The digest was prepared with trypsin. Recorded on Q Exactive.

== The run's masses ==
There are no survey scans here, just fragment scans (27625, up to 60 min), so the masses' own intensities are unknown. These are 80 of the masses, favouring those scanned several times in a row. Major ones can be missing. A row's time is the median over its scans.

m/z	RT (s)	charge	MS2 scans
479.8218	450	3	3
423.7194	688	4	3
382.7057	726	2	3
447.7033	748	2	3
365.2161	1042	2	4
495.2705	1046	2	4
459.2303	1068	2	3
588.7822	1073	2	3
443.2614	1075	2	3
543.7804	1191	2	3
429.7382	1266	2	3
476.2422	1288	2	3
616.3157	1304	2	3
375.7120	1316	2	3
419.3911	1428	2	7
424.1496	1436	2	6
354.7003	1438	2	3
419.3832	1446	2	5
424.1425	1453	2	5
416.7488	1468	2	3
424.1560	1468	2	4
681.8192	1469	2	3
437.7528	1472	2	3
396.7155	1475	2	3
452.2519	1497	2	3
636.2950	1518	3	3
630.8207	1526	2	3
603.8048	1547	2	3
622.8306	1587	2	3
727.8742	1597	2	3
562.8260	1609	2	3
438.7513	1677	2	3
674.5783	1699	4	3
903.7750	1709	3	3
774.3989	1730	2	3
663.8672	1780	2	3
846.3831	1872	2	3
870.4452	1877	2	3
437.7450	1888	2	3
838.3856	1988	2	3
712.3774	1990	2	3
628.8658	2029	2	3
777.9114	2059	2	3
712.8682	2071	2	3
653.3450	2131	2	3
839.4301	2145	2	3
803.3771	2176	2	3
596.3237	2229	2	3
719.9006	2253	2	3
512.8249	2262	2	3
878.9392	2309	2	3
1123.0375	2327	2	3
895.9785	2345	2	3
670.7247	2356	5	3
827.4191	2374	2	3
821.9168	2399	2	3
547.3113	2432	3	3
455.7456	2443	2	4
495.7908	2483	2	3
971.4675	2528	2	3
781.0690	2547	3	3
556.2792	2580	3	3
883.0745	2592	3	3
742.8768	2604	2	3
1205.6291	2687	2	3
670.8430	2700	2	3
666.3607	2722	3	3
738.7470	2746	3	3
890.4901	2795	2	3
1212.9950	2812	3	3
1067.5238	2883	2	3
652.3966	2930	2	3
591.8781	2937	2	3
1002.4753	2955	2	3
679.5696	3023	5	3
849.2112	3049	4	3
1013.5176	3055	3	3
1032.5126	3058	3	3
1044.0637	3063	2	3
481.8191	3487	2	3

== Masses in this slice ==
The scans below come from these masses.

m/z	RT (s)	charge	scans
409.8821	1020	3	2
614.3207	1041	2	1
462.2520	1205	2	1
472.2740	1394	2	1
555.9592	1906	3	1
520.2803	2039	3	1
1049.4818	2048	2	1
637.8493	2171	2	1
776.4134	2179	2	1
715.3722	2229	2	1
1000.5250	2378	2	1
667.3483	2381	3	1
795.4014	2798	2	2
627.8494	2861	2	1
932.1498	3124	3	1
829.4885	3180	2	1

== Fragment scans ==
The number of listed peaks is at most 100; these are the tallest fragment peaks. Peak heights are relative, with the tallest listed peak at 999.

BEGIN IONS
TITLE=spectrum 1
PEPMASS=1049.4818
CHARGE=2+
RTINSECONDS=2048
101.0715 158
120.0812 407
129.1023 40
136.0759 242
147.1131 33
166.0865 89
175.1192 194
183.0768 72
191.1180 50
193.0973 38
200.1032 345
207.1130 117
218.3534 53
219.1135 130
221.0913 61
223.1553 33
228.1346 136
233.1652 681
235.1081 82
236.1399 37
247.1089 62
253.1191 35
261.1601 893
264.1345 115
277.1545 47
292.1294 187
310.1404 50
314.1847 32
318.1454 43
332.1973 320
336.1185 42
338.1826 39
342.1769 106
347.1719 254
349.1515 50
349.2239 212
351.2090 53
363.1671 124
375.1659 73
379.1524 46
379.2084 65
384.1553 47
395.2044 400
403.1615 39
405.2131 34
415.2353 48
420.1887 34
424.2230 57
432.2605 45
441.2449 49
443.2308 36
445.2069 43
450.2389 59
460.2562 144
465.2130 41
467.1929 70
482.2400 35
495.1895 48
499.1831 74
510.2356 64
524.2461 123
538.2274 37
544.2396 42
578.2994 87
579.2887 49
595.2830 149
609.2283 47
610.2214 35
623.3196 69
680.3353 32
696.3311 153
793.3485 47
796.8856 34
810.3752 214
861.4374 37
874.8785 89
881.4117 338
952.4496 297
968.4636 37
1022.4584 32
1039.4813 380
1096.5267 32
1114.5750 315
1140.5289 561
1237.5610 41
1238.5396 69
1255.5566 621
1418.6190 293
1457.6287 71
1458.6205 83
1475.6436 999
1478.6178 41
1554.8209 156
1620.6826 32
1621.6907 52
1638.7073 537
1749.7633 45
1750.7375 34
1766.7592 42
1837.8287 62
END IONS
Peptide candidates:
1. LFAQYGYDTSAANTAEGYR | very strong, 99%
Assignments:
101.0715  immonium Q
120.0812  immonium F
136.0759  immonium Y
175.1192  y1
191.1180  internal-FA-CO
193.0973  internal-YG-CO
200.1032  internal-AQ
219.1135  internal-FA
221.0913  internal-YG
233.1652  a2
261.1601  b2
264.1345  internal-QY-CO
292.1294  internal-QY
314.1847  b3-H2O
332.1973  b3
336.1185  internal-GYD
338.1826  y2
347.1719  internal-FAQ
349.1515  internal-QYG
363.1671  internal-AQY
384.1553  internal-YGY
395.2044  y3
420.1887  internal-AQYG
432.2605  a4
443.2308  b4-NH3
460.2562  b4
499.1831  internal-YGYD
510.2356  internal-FAQY
524.2461  y4
595.2830  y5
623.3196  b5
680.3353  b6
696.3311  y6
793.3485  y7-NH3
810.3752  y7
874.8785  y16-H2O^2
881.4117  y8
952.4496  y9
1022.4584  y10-NH3
1039.4813  y10
1140.5289  y11
1238.5396  y12-NH3
1255.5566  y12
1418.6190  y13
1457.6287  y14-H2O
1458.6205  y14-NH3
1475.6436  y14
1620.6826  y15-H2O
1621.6907  y15-NH3
1638.7073  y15
1766.7592  y16

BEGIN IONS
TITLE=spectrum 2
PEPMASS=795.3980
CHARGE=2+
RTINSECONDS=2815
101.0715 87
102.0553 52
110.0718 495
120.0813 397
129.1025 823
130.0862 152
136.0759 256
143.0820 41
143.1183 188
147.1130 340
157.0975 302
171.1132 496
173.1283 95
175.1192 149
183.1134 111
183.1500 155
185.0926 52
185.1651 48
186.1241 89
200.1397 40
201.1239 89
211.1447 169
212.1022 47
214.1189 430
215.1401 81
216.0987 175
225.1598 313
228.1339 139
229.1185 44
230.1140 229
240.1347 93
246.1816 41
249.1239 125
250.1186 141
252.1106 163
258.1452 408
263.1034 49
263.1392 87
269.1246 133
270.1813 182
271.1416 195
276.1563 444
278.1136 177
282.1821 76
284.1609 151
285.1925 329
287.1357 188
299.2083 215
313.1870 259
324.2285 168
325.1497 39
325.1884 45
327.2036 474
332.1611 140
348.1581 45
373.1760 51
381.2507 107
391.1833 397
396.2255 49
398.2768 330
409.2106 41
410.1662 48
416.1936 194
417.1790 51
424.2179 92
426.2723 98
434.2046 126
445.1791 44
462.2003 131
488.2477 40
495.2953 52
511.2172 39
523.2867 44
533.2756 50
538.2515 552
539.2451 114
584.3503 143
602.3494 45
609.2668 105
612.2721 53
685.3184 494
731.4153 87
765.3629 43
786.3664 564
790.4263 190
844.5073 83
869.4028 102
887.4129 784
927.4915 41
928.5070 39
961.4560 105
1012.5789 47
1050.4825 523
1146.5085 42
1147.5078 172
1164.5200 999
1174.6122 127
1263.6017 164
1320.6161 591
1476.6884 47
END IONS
Peptide candidates:
1. LGVGVNYTTFFDEK | very strong, 99%
Assignments:
102.0553  immonium E
120.0813  immonium F
129.1025  y1-H2O
130.0862  y1-NH3
136.0759  immonium Y
143.1183  a2
147.1130  y1
157.0975  internal-GV
171.1132  b2
186.1241  internal-VN-CO
214.1189  internal-VN
249.1239  internal-TF
250.1186  internal-NY-CO
258.1452  y2-H2O
263.1034  internal-FD
270.1813  b3
271.1416  internal-GVN
276.1563  y2
278.1136  internal-NY
299.2083  a4
313.1870  internal-GVGV
327.2036  b4
373.1760  y3-H2O
391.1833  y3
398.2768  a5
426.2723  b5
434.2046  internal-GVNY
511.2172  internal-TFFD
523.2867  b6-NH3
538.2515  y4
685.3184  y5
786.3664  y6
869.4028  y7-H2O
887.4129  y7
1050.4825  y8
1146.5085  y9-H2O
1147.5078  y9-NH3
1164.5200  y9
1263.6017  y10
1320.6161  y11
1476.6884  y13

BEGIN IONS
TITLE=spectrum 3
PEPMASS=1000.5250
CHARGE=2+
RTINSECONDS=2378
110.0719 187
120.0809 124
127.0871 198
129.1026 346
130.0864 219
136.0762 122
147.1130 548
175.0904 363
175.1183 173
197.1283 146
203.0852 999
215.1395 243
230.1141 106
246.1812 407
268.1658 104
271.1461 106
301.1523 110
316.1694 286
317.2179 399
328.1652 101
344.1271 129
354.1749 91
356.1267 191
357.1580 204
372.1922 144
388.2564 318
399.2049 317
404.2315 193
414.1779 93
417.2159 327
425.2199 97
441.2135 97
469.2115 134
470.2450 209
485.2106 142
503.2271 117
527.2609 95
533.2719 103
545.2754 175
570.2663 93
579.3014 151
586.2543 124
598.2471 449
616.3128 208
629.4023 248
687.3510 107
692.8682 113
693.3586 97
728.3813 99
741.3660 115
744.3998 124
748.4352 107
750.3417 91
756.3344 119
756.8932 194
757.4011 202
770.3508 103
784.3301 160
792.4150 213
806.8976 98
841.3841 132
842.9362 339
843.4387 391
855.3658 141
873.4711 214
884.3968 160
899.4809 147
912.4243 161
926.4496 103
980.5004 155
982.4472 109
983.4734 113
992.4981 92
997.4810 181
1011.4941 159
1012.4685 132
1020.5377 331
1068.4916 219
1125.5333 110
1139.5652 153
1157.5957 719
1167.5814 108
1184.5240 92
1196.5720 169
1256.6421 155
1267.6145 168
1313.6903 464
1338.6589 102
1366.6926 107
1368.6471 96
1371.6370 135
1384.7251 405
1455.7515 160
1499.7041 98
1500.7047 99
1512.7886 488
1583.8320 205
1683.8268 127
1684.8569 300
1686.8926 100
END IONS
Peptide candidates:
1. AMITAGAAGVHFEDQLAAVK | strong, 90%
Assignments:
110.0719  immonium H
120.0809  immonium F
129.1026  y1-H2O
130.0864  y1-NH3
147.1130  y1
175.0904  a2
197.1283  internal-IT-H2O
203.0852  b2
215.1395  internal-IT
230.1141  internal-TAG
246.1812  y2
301.1523  internal-TAGA
316.1694  b3
317.2179  y3
388.2564  y4
399.2049  b4-H2O
414.1779  internal-HFE
417.2159  b4
470.2450  b5-H2O
527.2609  b6-H2O
545.2754  b6
579.3014  y10^2
616.3128  b7
629.4023  y6
687.3510  b8
692.8682  y13^2
728.3813  y14^2
750.3417  b15^2
756.8932  y15^2
757.4011  y15^2 13C
792.4150  y16^2
806.8976  b16^2
842.9362  y17^2
843.4387  b10
873.4711  y8
899.4809  y18^2
980.5004  b11
1020.5377  y9
1157.5957  y10
1313.6903  y12
1371.6370  b14
1384.7251  y13
1455.7515  y14
1499.7041  b15
1500.7047  b15 13C
1512.7886  y15
1583.8320  y16
1683.8268  b17
1684.8569  y17

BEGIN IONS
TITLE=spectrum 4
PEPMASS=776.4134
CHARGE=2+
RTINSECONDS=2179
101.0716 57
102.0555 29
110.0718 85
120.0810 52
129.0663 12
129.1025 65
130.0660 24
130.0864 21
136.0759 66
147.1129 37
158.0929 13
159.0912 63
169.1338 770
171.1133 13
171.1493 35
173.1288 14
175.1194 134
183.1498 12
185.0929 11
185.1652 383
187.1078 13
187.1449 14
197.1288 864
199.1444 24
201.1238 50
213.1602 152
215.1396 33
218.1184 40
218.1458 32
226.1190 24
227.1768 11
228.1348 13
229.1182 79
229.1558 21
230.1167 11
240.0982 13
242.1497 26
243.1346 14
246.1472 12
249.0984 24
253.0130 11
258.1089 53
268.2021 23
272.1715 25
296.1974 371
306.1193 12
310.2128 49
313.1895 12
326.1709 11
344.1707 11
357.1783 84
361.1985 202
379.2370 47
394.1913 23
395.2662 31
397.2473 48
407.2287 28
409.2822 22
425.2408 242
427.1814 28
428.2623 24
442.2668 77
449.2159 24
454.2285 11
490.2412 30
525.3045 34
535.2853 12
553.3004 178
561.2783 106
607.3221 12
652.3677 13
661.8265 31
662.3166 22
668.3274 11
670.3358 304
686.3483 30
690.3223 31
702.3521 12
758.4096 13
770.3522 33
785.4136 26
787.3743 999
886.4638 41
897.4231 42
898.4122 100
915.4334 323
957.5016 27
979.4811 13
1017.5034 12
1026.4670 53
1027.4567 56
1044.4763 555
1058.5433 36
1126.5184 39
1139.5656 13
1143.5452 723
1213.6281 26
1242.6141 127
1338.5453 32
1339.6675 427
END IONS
Peptide candidates:
1. VIPVVEQPEAEWR | very strong, 99%
Assignments:
101.0716  immonium Q
102.0555  immonium E
158.0929  y1-NH3
159.0912  immonium W
169.1338  internal-PV-CO
171.1493  internal-VV-CO
175.1194  y1
185.1652  a2
197.1288  internal-PV
199.1444  internal-VV
201.1238  internal-VE-CO
213.1602  b2
226.1190  internal-QP
229.1182  internal-VE
240.0982  internal-EQ-H2O
258.1089  internal-EQ
296.1974  internal-PVV
310.2128  b3
344.1707  y2-NH3
357.1783  internal-VEQ
361.1985  y2
394.1913  y6^2
409.2822  b4
425.2408  internal-PVVE
427.1814  internal-PEAE
449.2159  y7-H2O^2
454.2285  internal-VEQP
490.2412  y3
553.3004  internal-PVVEQ
561.2783  y4
661.8265  y11-NH3^2
670.3358  y11^2
690.3223  y5
770.3522  y6-NH3
787.3743  y6
897.4231  y7-H2O
898.4122  y7-NH3
915.4334  y7
1026.4670  y8-H2O
1027.4567  y8-NH3
1044.4763  y8
1126.5184  y9-NH3
1143.5452  y9
1242.6141  y10
1339.6675  y11

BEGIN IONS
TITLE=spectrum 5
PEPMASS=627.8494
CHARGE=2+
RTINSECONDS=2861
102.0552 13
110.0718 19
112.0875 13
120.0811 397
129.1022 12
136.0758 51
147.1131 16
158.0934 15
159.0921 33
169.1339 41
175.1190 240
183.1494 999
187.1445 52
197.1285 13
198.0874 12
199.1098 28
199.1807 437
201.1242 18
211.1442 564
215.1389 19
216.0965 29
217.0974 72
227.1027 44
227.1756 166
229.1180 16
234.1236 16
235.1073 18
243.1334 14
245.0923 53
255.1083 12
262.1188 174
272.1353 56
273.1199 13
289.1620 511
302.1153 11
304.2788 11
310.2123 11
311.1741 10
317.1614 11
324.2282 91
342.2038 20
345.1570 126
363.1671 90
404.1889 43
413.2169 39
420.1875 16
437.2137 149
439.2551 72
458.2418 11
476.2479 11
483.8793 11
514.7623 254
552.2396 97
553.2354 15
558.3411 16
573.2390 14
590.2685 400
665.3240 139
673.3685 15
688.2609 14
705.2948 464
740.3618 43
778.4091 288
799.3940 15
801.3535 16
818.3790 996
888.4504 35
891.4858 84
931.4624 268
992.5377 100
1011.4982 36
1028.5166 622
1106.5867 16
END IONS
Peptide candidates:
1. ILPIIDWDNR | moderate, 75%
2. LLPIIDWDNR | very weak, 20%
The sequence fits with Ile and with Leu.
Assignments (first sequence):
112.0875  immonium R-NH3
158.0934  y1-NH3
159.0921  immonium W
175.1190  y1
183.1494  internal-LP-CO
199.1807  a2
201.1242  internal-ID-CO
211.1442  internal-LP
227.1756  b2
229.1180  internal-ID
272.1353  y2-NH3
289.1620  y2
302.1153  internal-DW
324.2282  b3
342.2038  internal-IID
404.1889  y3
439.2551  internal-PIID
514.7623  y8^2
573.2390  y4-NH3
590.2685  y4
705.2948  y5
740.3618  internal-PIIDWD
801.3535  y6-NH3
818.3790  y6
931.4624  y7
1011.4982  y8-NH3
1028.5166  y8

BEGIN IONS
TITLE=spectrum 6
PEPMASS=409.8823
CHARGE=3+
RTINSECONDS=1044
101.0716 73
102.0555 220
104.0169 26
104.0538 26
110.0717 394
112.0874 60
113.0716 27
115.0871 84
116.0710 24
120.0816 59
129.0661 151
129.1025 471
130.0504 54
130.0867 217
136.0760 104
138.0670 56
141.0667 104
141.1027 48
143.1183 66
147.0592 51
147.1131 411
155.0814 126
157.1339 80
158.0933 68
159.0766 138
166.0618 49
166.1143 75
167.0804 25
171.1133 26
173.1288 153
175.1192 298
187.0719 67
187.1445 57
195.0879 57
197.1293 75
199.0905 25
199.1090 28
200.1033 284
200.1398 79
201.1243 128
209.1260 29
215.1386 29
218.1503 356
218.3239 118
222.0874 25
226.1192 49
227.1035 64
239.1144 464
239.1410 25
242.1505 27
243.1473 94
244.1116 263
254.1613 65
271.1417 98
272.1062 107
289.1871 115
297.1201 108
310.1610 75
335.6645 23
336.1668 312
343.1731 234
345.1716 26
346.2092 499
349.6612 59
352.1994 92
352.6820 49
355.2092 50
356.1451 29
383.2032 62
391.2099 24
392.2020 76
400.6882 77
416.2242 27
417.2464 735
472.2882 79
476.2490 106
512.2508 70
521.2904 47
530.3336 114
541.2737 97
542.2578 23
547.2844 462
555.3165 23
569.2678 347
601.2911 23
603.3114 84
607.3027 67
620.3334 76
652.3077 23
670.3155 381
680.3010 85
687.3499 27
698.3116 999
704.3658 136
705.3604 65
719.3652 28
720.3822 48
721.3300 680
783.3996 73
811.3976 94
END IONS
Peptide candidates:
1. GERPEEIAGAAK | very strong, 99%
Assignments:
102.0555  immonium E
112.0874  immonium R-NH3
129.1025  y1-H2O
130.0867  y1-NH3
147.1131  y1
159.0766  a2
187.0719  b2
200.1033  internal-AGA
200.1398  y2-H2O
201.1243  y2-NH3
209.1260  y5^2
218.1503  y2
242.1505  internal-IAG
271.1417  internal-AGAA
289.1871  y3
343.1731  b3
346.2092  y4
349.6612  b6^2
356.1451  internal-PEE
383.2032  internal-ERP
417.2464  y5
512.2508  internal-ERPE
521.2904  y10^2
530.3336  y6
541.2737  b11^2
569.2678  b5
670.3155  a6
680.3010  b6-H2O
698.3116  b6
783.3996  a7
811.3976  b7

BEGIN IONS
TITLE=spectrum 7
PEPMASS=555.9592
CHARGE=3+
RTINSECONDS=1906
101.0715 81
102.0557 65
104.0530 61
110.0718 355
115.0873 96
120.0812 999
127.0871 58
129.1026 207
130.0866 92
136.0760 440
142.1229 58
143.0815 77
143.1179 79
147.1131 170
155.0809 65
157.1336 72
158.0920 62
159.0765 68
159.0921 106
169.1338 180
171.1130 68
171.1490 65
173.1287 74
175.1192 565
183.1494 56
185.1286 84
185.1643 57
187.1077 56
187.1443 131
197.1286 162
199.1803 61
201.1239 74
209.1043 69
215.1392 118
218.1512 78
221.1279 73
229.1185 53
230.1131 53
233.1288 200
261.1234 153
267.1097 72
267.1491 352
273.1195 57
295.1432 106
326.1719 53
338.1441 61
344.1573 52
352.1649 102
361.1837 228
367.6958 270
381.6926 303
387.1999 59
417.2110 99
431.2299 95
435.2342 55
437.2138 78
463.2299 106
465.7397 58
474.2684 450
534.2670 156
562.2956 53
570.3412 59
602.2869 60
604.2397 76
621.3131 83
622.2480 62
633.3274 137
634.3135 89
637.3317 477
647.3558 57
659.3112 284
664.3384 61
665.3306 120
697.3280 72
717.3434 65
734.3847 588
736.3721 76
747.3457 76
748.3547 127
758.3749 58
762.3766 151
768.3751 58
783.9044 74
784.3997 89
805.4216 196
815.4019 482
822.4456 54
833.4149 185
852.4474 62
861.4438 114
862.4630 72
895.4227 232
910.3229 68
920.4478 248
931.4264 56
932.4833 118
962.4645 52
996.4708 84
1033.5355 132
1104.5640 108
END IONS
Peptide candidates:
1. VPVEHALDAPYLADR | very strong, 99%
Assignments:
102.0557  immonium E
110.0718  immonium H
136.0760  immonium Y
158.0920  y1-NH3
169.1338  a2
175.1192  y1
197.1286  b2
273.1195  y2-NH3
326.1719  internal-PVE
338.1441  internal-EHA
344.1573  y3-NH3
361.1837  y3
367.6958  y6^2
431.2299  b8^2
437.2138  internal-VEHA
463.2299  internal-PVEH
474.2684  y4
534.2670  internal-PVEHA
562.2956  b5
621.3131  y11^2
637.3317  y5
647.3558  internal-PVEHAL
734.3847  y6
783.9044  y14^2
784.3997  y14^2 13C
805.4216  y7
861.4438  b8
920.4478  y8
932.4833  b9
1033.5355  y9
1104.5640  y10
Likely interfering peptide: FFGVGNTPDR/2 at m/z 555.27, with b2 295.1432, b3 352.1649, y3 387.1999, y5 602.2869, y6 659.3112, y7 758.3749, y8 815.4019, y9 962.4645

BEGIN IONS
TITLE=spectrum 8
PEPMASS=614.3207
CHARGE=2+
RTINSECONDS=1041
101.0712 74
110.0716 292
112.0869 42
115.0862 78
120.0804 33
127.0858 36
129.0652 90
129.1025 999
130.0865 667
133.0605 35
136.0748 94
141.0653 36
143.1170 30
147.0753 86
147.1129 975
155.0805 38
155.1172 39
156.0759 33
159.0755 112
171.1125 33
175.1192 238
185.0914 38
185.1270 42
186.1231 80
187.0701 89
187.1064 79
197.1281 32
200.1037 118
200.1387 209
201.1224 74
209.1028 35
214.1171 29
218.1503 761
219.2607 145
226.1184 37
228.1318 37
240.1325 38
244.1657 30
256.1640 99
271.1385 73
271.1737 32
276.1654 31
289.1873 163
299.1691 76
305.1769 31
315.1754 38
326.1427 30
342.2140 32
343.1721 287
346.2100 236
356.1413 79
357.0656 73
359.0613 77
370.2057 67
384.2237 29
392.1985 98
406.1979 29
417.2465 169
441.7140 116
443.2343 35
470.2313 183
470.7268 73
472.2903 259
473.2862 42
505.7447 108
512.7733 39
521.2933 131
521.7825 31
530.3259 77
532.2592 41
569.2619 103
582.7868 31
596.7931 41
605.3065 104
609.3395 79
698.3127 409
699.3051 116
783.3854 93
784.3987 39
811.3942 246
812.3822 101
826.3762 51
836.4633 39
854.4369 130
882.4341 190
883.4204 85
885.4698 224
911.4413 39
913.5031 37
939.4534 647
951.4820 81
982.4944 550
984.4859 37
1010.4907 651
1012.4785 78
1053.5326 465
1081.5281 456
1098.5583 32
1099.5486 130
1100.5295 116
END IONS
Same neutral mass as scan 6, in a different charge state and at about the same time. The peaks in common include that scan's b7, y1, y2, y3, y4, y5, y6 and y10^2.
Peptide candidates:
1. GERPEEIAGAAK | very strong, 99%
Assignments:
101.0712  internal-AG-CO
112.0869  immonium R-NH3
129.0652  internal-AG
129.1025  y1-H2O
130.0865  y1-NH3
147.1129  y1
159.0755  a2
185.1270  internal-IA
187.0701  b2
200.1037  internal-AGA
200.1387  y2-H2O
201.1224  y2-NH3
218.1503  y2
271.1385  internal-AGAA
289.1873  y3
315.1754  a3
326.1427  b3-NH3
343.1721  b3
346.2100  y4
406.1979  b7^2
417.2465  y5
441.7140  b8^2
443.2343  y9^2
470.2313  b9^2
505.7447  b10^2
512.7733  y10-NH3^2
521.2933  y10^2
530.3259  y6
532.2592  b11-H2O^2
569.2619  b5
605.3065  prec-H2O^2
698.3127  b6
811.3942  b7
854.4369  a8
882.4341  b8
885.4698  y9
939.4534  b9
982.4944  a10
1010.4907  b10
1053.5326  a11
1081.5281  b11

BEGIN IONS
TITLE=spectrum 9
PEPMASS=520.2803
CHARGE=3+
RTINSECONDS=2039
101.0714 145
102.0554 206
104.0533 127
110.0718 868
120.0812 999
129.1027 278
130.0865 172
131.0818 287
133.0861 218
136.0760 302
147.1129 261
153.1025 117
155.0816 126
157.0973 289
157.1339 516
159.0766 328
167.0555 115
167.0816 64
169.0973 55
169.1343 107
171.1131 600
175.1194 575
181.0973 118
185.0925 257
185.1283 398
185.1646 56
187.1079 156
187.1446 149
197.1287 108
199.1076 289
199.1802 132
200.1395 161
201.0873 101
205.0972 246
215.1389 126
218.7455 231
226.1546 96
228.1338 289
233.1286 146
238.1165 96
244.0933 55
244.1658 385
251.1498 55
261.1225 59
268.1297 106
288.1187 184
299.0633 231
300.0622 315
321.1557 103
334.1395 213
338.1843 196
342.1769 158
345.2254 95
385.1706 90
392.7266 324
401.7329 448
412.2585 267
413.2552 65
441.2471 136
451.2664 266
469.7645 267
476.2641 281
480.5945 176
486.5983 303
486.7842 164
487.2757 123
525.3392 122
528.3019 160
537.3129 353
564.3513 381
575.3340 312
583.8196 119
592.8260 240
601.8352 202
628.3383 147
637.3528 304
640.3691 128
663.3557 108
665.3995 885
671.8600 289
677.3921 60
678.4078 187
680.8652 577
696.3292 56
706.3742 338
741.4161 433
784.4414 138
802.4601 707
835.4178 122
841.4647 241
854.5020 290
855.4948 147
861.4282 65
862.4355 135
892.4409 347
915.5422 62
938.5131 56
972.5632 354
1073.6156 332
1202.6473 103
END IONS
Peptide candidates:
1. TPSAETGLHTLLYR | strong, 95%
Assignments:
102.0554  immonium E
110.0718  immonium H
131.0818  internal-SA-CO
136.0760  immonium Y
157.0973  internal-PS-CO
159.0766  internal-SA
167.0816  internal-PS-H2O
171.1131  a2
175.1194  y1
181.0973  b2-H2O
185.0925  internal-PS
187.1446  internal-TL-CO
197.1287  internal-TL-H2O
199.1076  b2
201.0873  internal-AE
215.1389  internal-TL
251.1498  internal-LH
268.1297  b3-H2O
288.1187  internal-SAE
321.1557  y2-NH3
338.1843  y2
385.1706  internal-PSAE
392.7266  y6-H2O^2
401.7329  y6^2
451.2664  y3
486.5983  y13^3
486.7842  y8^2
528.3019  y9-H2O^2
537.3129  y9^2
564.3513  y4
592.8260  y10-H2O^2
601.8352  y10^2
628.3383  y11-H2O^2
637.3528  y11^2
665.3995  y5
671.8600  y12-H2O^2
680.8652  y12^2
784.4414  y6-H2O
802.4601  y6
915.5422  y7
972.5632  y8
1073.6156  y9
1202.6473  y10
Likely interfering peptide: FGEMVMAVR/2 at m/z 520.26, with b2 205.0972, b3 334.1395, y3 345.2254, y4 476.2641, y5 575.3340, y6 706.3742, y7 835.4178, y8 892.4409

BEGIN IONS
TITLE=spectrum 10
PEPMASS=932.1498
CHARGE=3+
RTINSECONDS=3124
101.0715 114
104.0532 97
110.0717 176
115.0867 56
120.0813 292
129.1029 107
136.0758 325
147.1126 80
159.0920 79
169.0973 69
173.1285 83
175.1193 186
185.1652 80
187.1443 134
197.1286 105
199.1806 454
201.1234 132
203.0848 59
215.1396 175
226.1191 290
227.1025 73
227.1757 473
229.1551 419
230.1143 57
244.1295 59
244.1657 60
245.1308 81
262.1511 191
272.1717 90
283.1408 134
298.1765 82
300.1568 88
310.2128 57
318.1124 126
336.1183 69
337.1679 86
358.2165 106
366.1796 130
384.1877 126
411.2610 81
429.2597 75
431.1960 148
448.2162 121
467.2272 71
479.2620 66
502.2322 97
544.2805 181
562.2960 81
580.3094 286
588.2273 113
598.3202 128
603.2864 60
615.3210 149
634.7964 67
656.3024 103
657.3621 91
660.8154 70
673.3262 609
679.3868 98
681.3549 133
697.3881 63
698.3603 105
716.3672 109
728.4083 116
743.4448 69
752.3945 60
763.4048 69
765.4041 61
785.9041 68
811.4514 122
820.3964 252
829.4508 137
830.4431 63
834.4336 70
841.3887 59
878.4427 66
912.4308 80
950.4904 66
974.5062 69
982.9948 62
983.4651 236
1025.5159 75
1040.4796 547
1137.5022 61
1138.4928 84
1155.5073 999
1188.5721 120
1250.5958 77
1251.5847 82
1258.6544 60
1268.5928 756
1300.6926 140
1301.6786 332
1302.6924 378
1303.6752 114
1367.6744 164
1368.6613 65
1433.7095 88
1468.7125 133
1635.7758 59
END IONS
Peptide candidates:
1. IIMADLATPQGTLTVIN[+0.9840]GYFPQGESR isolated at M+1 | strong, 90%
Assignments:
101.0715  immonium Q
104.0532  immonium M
120.0813  immonium F
136.0758  immonium Y
173.1285  internal-TV-CO
175.1193  y1
187.1443  internal-TL-CO
197.1286  internal-TL-H2O
199.1806  a2
201.1234  internal-TV
203.0848  internal-MA
215.1396  internal-TL
226.1191  internal-PQ
227.1757  b2
245.1308  internal-IM
262.1511  y2
283.1408  internal-PQG
300.1568  internal-ADL
318.1124  internal-MAD
336.1183  internal-N[+0.9840]GY
337.1679  y6^2
358.2165  b3
384.1877  internal-TPQG
431.1960  internal-IMAD
448.2162  y4
544.2805  b5
598.3202  internal-PQGTLT
634.7964  y11^2
656.3024  y6-NH3
657.3621  b6
673.3262  y6
728.4083  b7
820.3964  y7
829.4508  b8
982.9948  y18^2
983.4651  y8
1040.4796  y9
1137.5022  y10-H2O
1138.4928  y10-NH3
1155.5073  y10
1250.5958  y11-H2O
1268.5928  y11
1367.6744  y12
1468.7125  y13

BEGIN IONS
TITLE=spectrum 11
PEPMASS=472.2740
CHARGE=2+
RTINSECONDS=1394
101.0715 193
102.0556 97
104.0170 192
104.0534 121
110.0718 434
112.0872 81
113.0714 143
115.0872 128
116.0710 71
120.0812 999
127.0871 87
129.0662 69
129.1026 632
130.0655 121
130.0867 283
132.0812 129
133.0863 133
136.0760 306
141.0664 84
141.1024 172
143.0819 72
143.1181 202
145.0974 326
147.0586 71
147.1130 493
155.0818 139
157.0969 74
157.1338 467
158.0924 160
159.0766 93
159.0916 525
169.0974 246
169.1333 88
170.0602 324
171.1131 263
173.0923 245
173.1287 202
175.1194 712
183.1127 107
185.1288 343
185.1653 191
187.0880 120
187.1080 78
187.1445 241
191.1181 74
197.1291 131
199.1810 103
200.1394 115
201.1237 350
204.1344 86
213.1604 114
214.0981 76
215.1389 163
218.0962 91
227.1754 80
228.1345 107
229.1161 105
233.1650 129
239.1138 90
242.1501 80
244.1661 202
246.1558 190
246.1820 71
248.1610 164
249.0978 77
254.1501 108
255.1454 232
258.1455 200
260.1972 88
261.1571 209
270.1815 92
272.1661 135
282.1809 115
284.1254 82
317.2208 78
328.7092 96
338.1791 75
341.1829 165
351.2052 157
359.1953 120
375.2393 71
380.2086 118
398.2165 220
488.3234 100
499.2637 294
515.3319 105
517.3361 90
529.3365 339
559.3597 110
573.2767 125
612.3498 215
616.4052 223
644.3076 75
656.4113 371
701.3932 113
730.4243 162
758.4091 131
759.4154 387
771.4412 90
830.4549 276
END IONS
Peptide candidates:
1. IAFLTHGGK | very strong, 99%
Assignments:
110.0718  immonium H
120.0812  immonium F
129.1026  y1-H2O
130.0867  y1-NH3
147.1130  y1
157.1338  a2
185.1288  b2
187.1080  y2-NH3
204.1344  y2
261.1571  y3
380.2086  y7^2
398.2165  y4
499.2637  y5
612.3498  y6
759.4154  y7
830.4549  y8

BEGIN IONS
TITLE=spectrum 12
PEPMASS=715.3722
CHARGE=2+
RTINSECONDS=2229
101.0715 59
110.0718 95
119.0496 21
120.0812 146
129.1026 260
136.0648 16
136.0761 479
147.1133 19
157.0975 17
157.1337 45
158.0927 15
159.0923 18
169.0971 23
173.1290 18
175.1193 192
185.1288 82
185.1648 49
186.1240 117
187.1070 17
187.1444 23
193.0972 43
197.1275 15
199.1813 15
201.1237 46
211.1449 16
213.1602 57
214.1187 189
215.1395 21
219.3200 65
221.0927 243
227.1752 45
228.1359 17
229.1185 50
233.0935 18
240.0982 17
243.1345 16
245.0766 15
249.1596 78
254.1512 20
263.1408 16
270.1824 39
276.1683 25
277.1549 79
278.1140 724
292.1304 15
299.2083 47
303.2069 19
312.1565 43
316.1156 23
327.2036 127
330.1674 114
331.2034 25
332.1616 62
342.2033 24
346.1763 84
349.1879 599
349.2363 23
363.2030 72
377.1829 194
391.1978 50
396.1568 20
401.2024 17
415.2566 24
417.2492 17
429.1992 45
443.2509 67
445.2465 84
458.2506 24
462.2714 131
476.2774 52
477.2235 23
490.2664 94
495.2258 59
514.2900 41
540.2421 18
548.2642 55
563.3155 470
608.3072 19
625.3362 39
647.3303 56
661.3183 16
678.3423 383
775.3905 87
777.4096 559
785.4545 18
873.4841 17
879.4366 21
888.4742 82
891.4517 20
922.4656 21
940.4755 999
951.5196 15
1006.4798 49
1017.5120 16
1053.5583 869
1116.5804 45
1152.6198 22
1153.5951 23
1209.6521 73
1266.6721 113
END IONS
Peptide candidates:
1. YGGVLYVDSLSTR | very strong, 99%
Assignments:
129.1026  internal-GV-CO
136.0761  immonium Y
157.0975  internal-GV
158.0927  y1-NH3
173.1290  internal-SL-CO
175.1193  y1
185.1648  internal-VL-CO
193.0972  a2
201.1237  internal-SL
213.1602  internal-VL
214.1187  internal-GGV
221.0927  b2
249.1596  internal-LY-CO
263.1408  internal-YV
270.1824  internal-GVL
276.1683  y2
277.1549  internal-LY
278.1140  b3
327.2036  internal-GGVL
346.1763  y3-NH3
349.1879  a4
363.2030  y3
377.1829  b4
462.2714  a5
490.2664  b5
563.3155  y5
661.3183  y6-NH3
678.3423  y6
777.4096  y7
922.4656  y8-H2O
940.4755  y8
1053.5583  y9
1152.6198  y10
1209.6521  y11
1266.6721  y12

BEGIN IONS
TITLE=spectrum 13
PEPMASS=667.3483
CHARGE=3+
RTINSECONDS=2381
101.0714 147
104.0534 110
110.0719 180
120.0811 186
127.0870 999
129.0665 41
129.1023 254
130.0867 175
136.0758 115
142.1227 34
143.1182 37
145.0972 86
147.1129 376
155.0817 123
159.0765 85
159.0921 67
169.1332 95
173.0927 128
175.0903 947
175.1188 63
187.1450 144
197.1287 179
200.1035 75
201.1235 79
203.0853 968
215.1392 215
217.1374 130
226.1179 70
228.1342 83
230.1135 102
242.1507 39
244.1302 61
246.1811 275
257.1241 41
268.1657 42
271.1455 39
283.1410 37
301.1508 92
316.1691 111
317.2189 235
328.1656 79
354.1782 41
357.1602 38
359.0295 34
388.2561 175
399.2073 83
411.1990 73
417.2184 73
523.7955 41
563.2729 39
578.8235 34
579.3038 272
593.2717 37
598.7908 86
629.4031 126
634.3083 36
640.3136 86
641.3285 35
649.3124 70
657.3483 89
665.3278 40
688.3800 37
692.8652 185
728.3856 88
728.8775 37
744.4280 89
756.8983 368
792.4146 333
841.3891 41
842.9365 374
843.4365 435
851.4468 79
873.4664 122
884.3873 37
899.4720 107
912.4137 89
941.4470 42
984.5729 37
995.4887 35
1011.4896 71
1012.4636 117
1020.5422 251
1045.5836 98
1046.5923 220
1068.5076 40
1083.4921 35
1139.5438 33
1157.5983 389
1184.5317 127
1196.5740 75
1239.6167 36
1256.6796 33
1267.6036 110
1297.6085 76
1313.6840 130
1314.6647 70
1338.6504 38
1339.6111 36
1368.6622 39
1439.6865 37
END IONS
The same neutral mass as scan 3, in a different charge state and at about the same time. The peaks in common include scan 3's y10^2, y12, y13^2, y14^2, y15^2, y16^2, y17^2 and y18^2.
Peptide candidates:
1. AMITAGAAGVHFEDQLAAVK | very strong, 99%
Assignments:
101.0714  immonium Q
104.0534  immonium M
110.0719  immonium H
120.0811  immonium F
129.0665  internal-AG
129.1023  y1-H2O
130.0867  y1-NH3
145.0972  internal-TA-CO
147.1129  y1
155.0817  internal-TA-H2O
173.0927  internal-TA
175.0903  a2
187.1450  internal-IT-CO
197.1287  internal-IT-H2O
200.1035  internal-AGA
203.0853  b2
215.1392  internal-IT
228.1342  internal-AGV
230.1135  internal-TAG
242.1507  internal-QL
246.1811  y2
257.1241  internal-GAAG
301.1508  internal-TAGA
316.1691  b3
317.2189  y3
388.2561  y4
399.2073  b4-H2O
417.2184  b4
579.3038  y10^2
629.4031  y6
657.3483  y12^2
692.8652  y13^2
728.3856  y14^2
744.4280  y7
756.8983  y15^2
792.4146  y16^2
842.9365  y17^2
843.4365  b10
873.4664  y8
899.4720  y18^2
1020.5422  y9
1157.5983  y10
1256.6796  y11
1313.6840  y12

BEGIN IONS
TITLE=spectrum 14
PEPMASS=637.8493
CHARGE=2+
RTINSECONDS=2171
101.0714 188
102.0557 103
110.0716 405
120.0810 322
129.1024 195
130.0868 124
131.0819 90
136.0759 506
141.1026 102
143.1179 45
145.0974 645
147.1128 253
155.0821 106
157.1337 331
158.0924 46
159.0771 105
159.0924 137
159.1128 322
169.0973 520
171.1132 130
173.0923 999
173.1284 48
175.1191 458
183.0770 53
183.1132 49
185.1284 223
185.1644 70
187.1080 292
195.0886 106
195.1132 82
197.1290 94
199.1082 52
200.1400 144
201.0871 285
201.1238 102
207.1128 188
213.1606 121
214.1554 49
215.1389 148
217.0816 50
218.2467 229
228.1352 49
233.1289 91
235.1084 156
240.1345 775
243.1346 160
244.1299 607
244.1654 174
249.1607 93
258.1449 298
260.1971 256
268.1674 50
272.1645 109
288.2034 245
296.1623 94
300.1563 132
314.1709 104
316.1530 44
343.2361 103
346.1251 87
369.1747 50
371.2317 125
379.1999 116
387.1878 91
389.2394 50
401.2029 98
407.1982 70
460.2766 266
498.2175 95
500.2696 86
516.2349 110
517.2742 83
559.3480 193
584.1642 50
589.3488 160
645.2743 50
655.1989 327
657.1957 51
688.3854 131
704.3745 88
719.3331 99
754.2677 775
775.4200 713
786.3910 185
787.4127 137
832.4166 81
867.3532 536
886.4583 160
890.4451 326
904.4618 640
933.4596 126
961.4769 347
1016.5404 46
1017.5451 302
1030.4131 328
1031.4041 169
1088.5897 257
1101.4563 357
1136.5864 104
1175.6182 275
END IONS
Peptide candidates:
1. VSALESEVAELK | very strong, 99%
Assignments:
102.0557  immonium E
129.1024  y1-H2O
130.0868  y1-NH3
147.1128  y1
159.1128  a2
169.0973  b2-H2O
187.1080  b2
240.1345  b3-H2O
258.1449  b3
260.1971  y2
296.1623  internal-ALE-H2O
300.1563  internal-EVA
314.1709  internal-ALE
316.1530  internal-SEV
343.2361  a4
346.1251  internal-ESE
371.2317  b4
387.1878  internal-SEVA
389.2394  y3
401.2029  internal-SALE
460.2766  y4
500.2696  b5
559.3480  y5
688.3854  y6
775.4200  y7
886.4583  b9
904.4618  y8
1017.5451  y9
1088.5897  y10
1175.6182  y11

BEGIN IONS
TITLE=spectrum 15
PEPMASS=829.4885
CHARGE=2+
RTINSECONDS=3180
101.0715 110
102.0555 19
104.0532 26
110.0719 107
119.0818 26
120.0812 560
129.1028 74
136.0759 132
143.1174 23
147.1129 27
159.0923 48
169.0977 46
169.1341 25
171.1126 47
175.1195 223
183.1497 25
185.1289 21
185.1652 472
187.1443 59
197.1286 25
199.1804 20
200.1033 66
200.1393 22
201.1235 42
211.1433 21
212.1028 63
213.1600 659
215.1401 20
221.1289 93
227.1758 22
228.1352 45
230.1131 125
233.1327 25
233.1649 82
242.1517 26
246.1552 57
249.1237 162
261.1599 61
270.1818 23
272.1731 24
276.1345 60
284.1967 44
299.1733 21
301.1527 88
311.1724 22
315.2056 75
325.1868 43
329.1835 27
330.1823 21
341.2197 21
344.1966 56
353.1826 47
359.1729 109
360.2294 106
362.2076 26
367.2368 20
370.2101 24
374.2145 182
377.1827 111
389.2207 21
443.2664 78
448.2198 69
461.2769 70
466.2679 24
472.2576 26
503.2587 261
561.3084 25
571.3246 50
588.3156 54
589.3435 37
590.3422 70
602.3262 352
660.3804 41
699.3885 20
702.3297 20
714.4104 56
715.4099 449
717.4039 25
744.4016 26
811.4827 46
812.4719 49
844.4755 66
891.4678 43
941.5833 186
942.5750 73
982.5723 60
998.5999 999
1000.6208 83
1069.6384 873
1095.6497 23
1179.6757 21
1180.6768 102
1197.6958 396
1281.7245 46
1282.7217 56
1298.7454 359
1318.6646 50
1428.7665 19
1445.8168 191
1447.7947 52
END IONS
Peptide candidates:
1. VLFTQAGLLLVEQAR | very strong, 99%
Assignments:
101.0715  immonium Q
102.0555  immonium E
120.0812  immonium F
143.1174  internal-GL-CO
171.1126  internal-GL
175.1195  y1
185.1652  a2
199.1804  internal-LL-CO
200.1033  internal-QA
212.1028  internal-TQ-H2O
213.1600  b2
221.1289  internal-FT-CO
227.1758  internal-LL
230.1131  internal-TQ
233.1649  internal-LF-CO
242.1517  internal-AGL
246.1552  y2
249.1237  internal-FT
261.1599  internal-LF
284.1967  internal-GLL
301.1527  internal-TQA
344.1966  internal-LFT-H2O
359.1729  internal-FTQ-H2O
360.2294  b3
362.2076  internal-LFT
370.2101  internal-QAGL
374.2145  y3
377.1827  internal-FTQ
443.2664  b4-H2O
448.2198  internal-FTQA
461.2769  b4
503.2587  y4
571.3246  b5-H2O
590.3422  y11-H2O^2
602.3262  y5
660.3804  b6
699.3885  b7-H2O
714.4104  y13-H2O^2
715.4099  y6
812.4719  b8-H2O
941.5833  y8
998.5999  y9
1069.6384  y10
1179.6757  y11-H2O
1180.6768  y11-NH3
1197.6958  y11
1281.7245  y12-NH3
1282.7217  y12-NH3 13C
1298.7454  y12
1445.8168  y13

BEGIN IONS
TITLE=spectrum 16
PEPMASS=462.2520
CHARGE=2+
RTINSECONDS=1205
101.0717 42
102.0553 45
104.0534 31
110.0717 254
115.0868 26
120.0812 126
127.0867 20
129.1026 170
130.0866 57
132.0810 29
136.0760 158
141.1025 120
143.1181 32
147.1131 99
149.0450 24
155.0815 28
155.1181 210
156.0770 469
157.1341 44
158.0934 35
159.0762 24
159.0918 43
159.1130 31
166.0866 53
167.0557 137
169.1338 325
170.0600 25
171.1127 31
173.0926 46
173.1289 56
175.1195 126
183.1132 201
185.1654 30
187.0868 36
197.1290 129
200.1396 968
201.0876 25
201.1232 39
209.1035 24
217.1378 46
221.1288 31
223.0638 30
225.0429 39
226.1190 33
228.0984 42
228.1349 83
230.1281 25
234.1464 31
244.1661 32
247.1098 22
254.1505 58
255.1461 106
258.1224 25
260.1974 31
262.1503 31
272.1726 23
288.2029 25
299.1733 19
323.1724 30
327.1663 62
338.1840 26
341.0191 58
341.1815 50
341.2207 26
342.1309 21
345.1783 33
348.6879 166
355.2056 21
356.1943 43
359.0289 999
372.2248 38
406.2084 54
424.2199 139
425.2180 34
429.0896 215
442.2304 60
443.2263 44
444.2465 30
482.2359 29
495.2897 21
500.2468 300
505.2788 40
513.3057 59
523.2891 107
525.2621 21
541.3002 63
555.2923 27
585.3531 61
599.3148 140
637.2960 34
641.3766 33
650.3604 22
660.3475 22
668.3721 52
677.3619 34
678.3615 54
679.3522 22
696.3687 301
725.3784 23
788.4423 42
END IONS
Peptide candidates:
1. NIPVGSTVH | very strong, 99%
Assignments:
110.0717  immonium H
156.0770  y1
200.1396  a2
228.1349  b2
254.1505  internal-PVG
255.1461  y2
338.1840  y3-H2O
341.1815  internal-PVGS
345.1783  internal-VGST
348.6879  y7^2
356.1943  y3
425.2180  y4-H2O
442.2304  internal-PVGST
443.2263  y4
482.2359  y5-H2O
500.2468  y5
541.3002  internal-PVGSTV
599.3148  y6
678.3615  y7-H2O
696.3687  y7

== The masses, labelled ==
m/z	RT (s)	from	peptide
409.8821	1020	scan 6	GERPEEIAGAAK
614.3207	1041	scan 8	GERPEEIAGAAK
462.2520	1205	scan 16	NIPVGSTVH
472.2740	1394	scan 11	IAFLTHGGK
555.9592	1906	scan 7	VPVEHALDAPYLADR
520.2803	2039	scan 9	TPSAETGLHTLLYR
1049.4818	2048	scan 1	LFAQYGYDTSAANTAEGYR
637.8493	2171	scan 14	VSALESEVAELK
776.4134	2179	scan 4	VIPVVEQPEAEWR
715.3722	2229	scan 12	YGGVLYVDSLSTR
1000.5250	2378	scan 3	AMITAGAAGVHFEDQLAAVK
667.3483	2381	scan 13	AMITAGAAGVHFEDQLAAVK
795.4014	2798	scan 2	LGVGVNYTTFFDEK
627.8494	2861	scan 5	ILPIIDWDNR (I or L uncertain)
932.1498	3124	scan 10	IIMADLATPQGTLTVIN[+0.9840]GYFPQGESR isolated at M+1
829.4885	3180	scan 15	VLFTQAGLLLVEQAR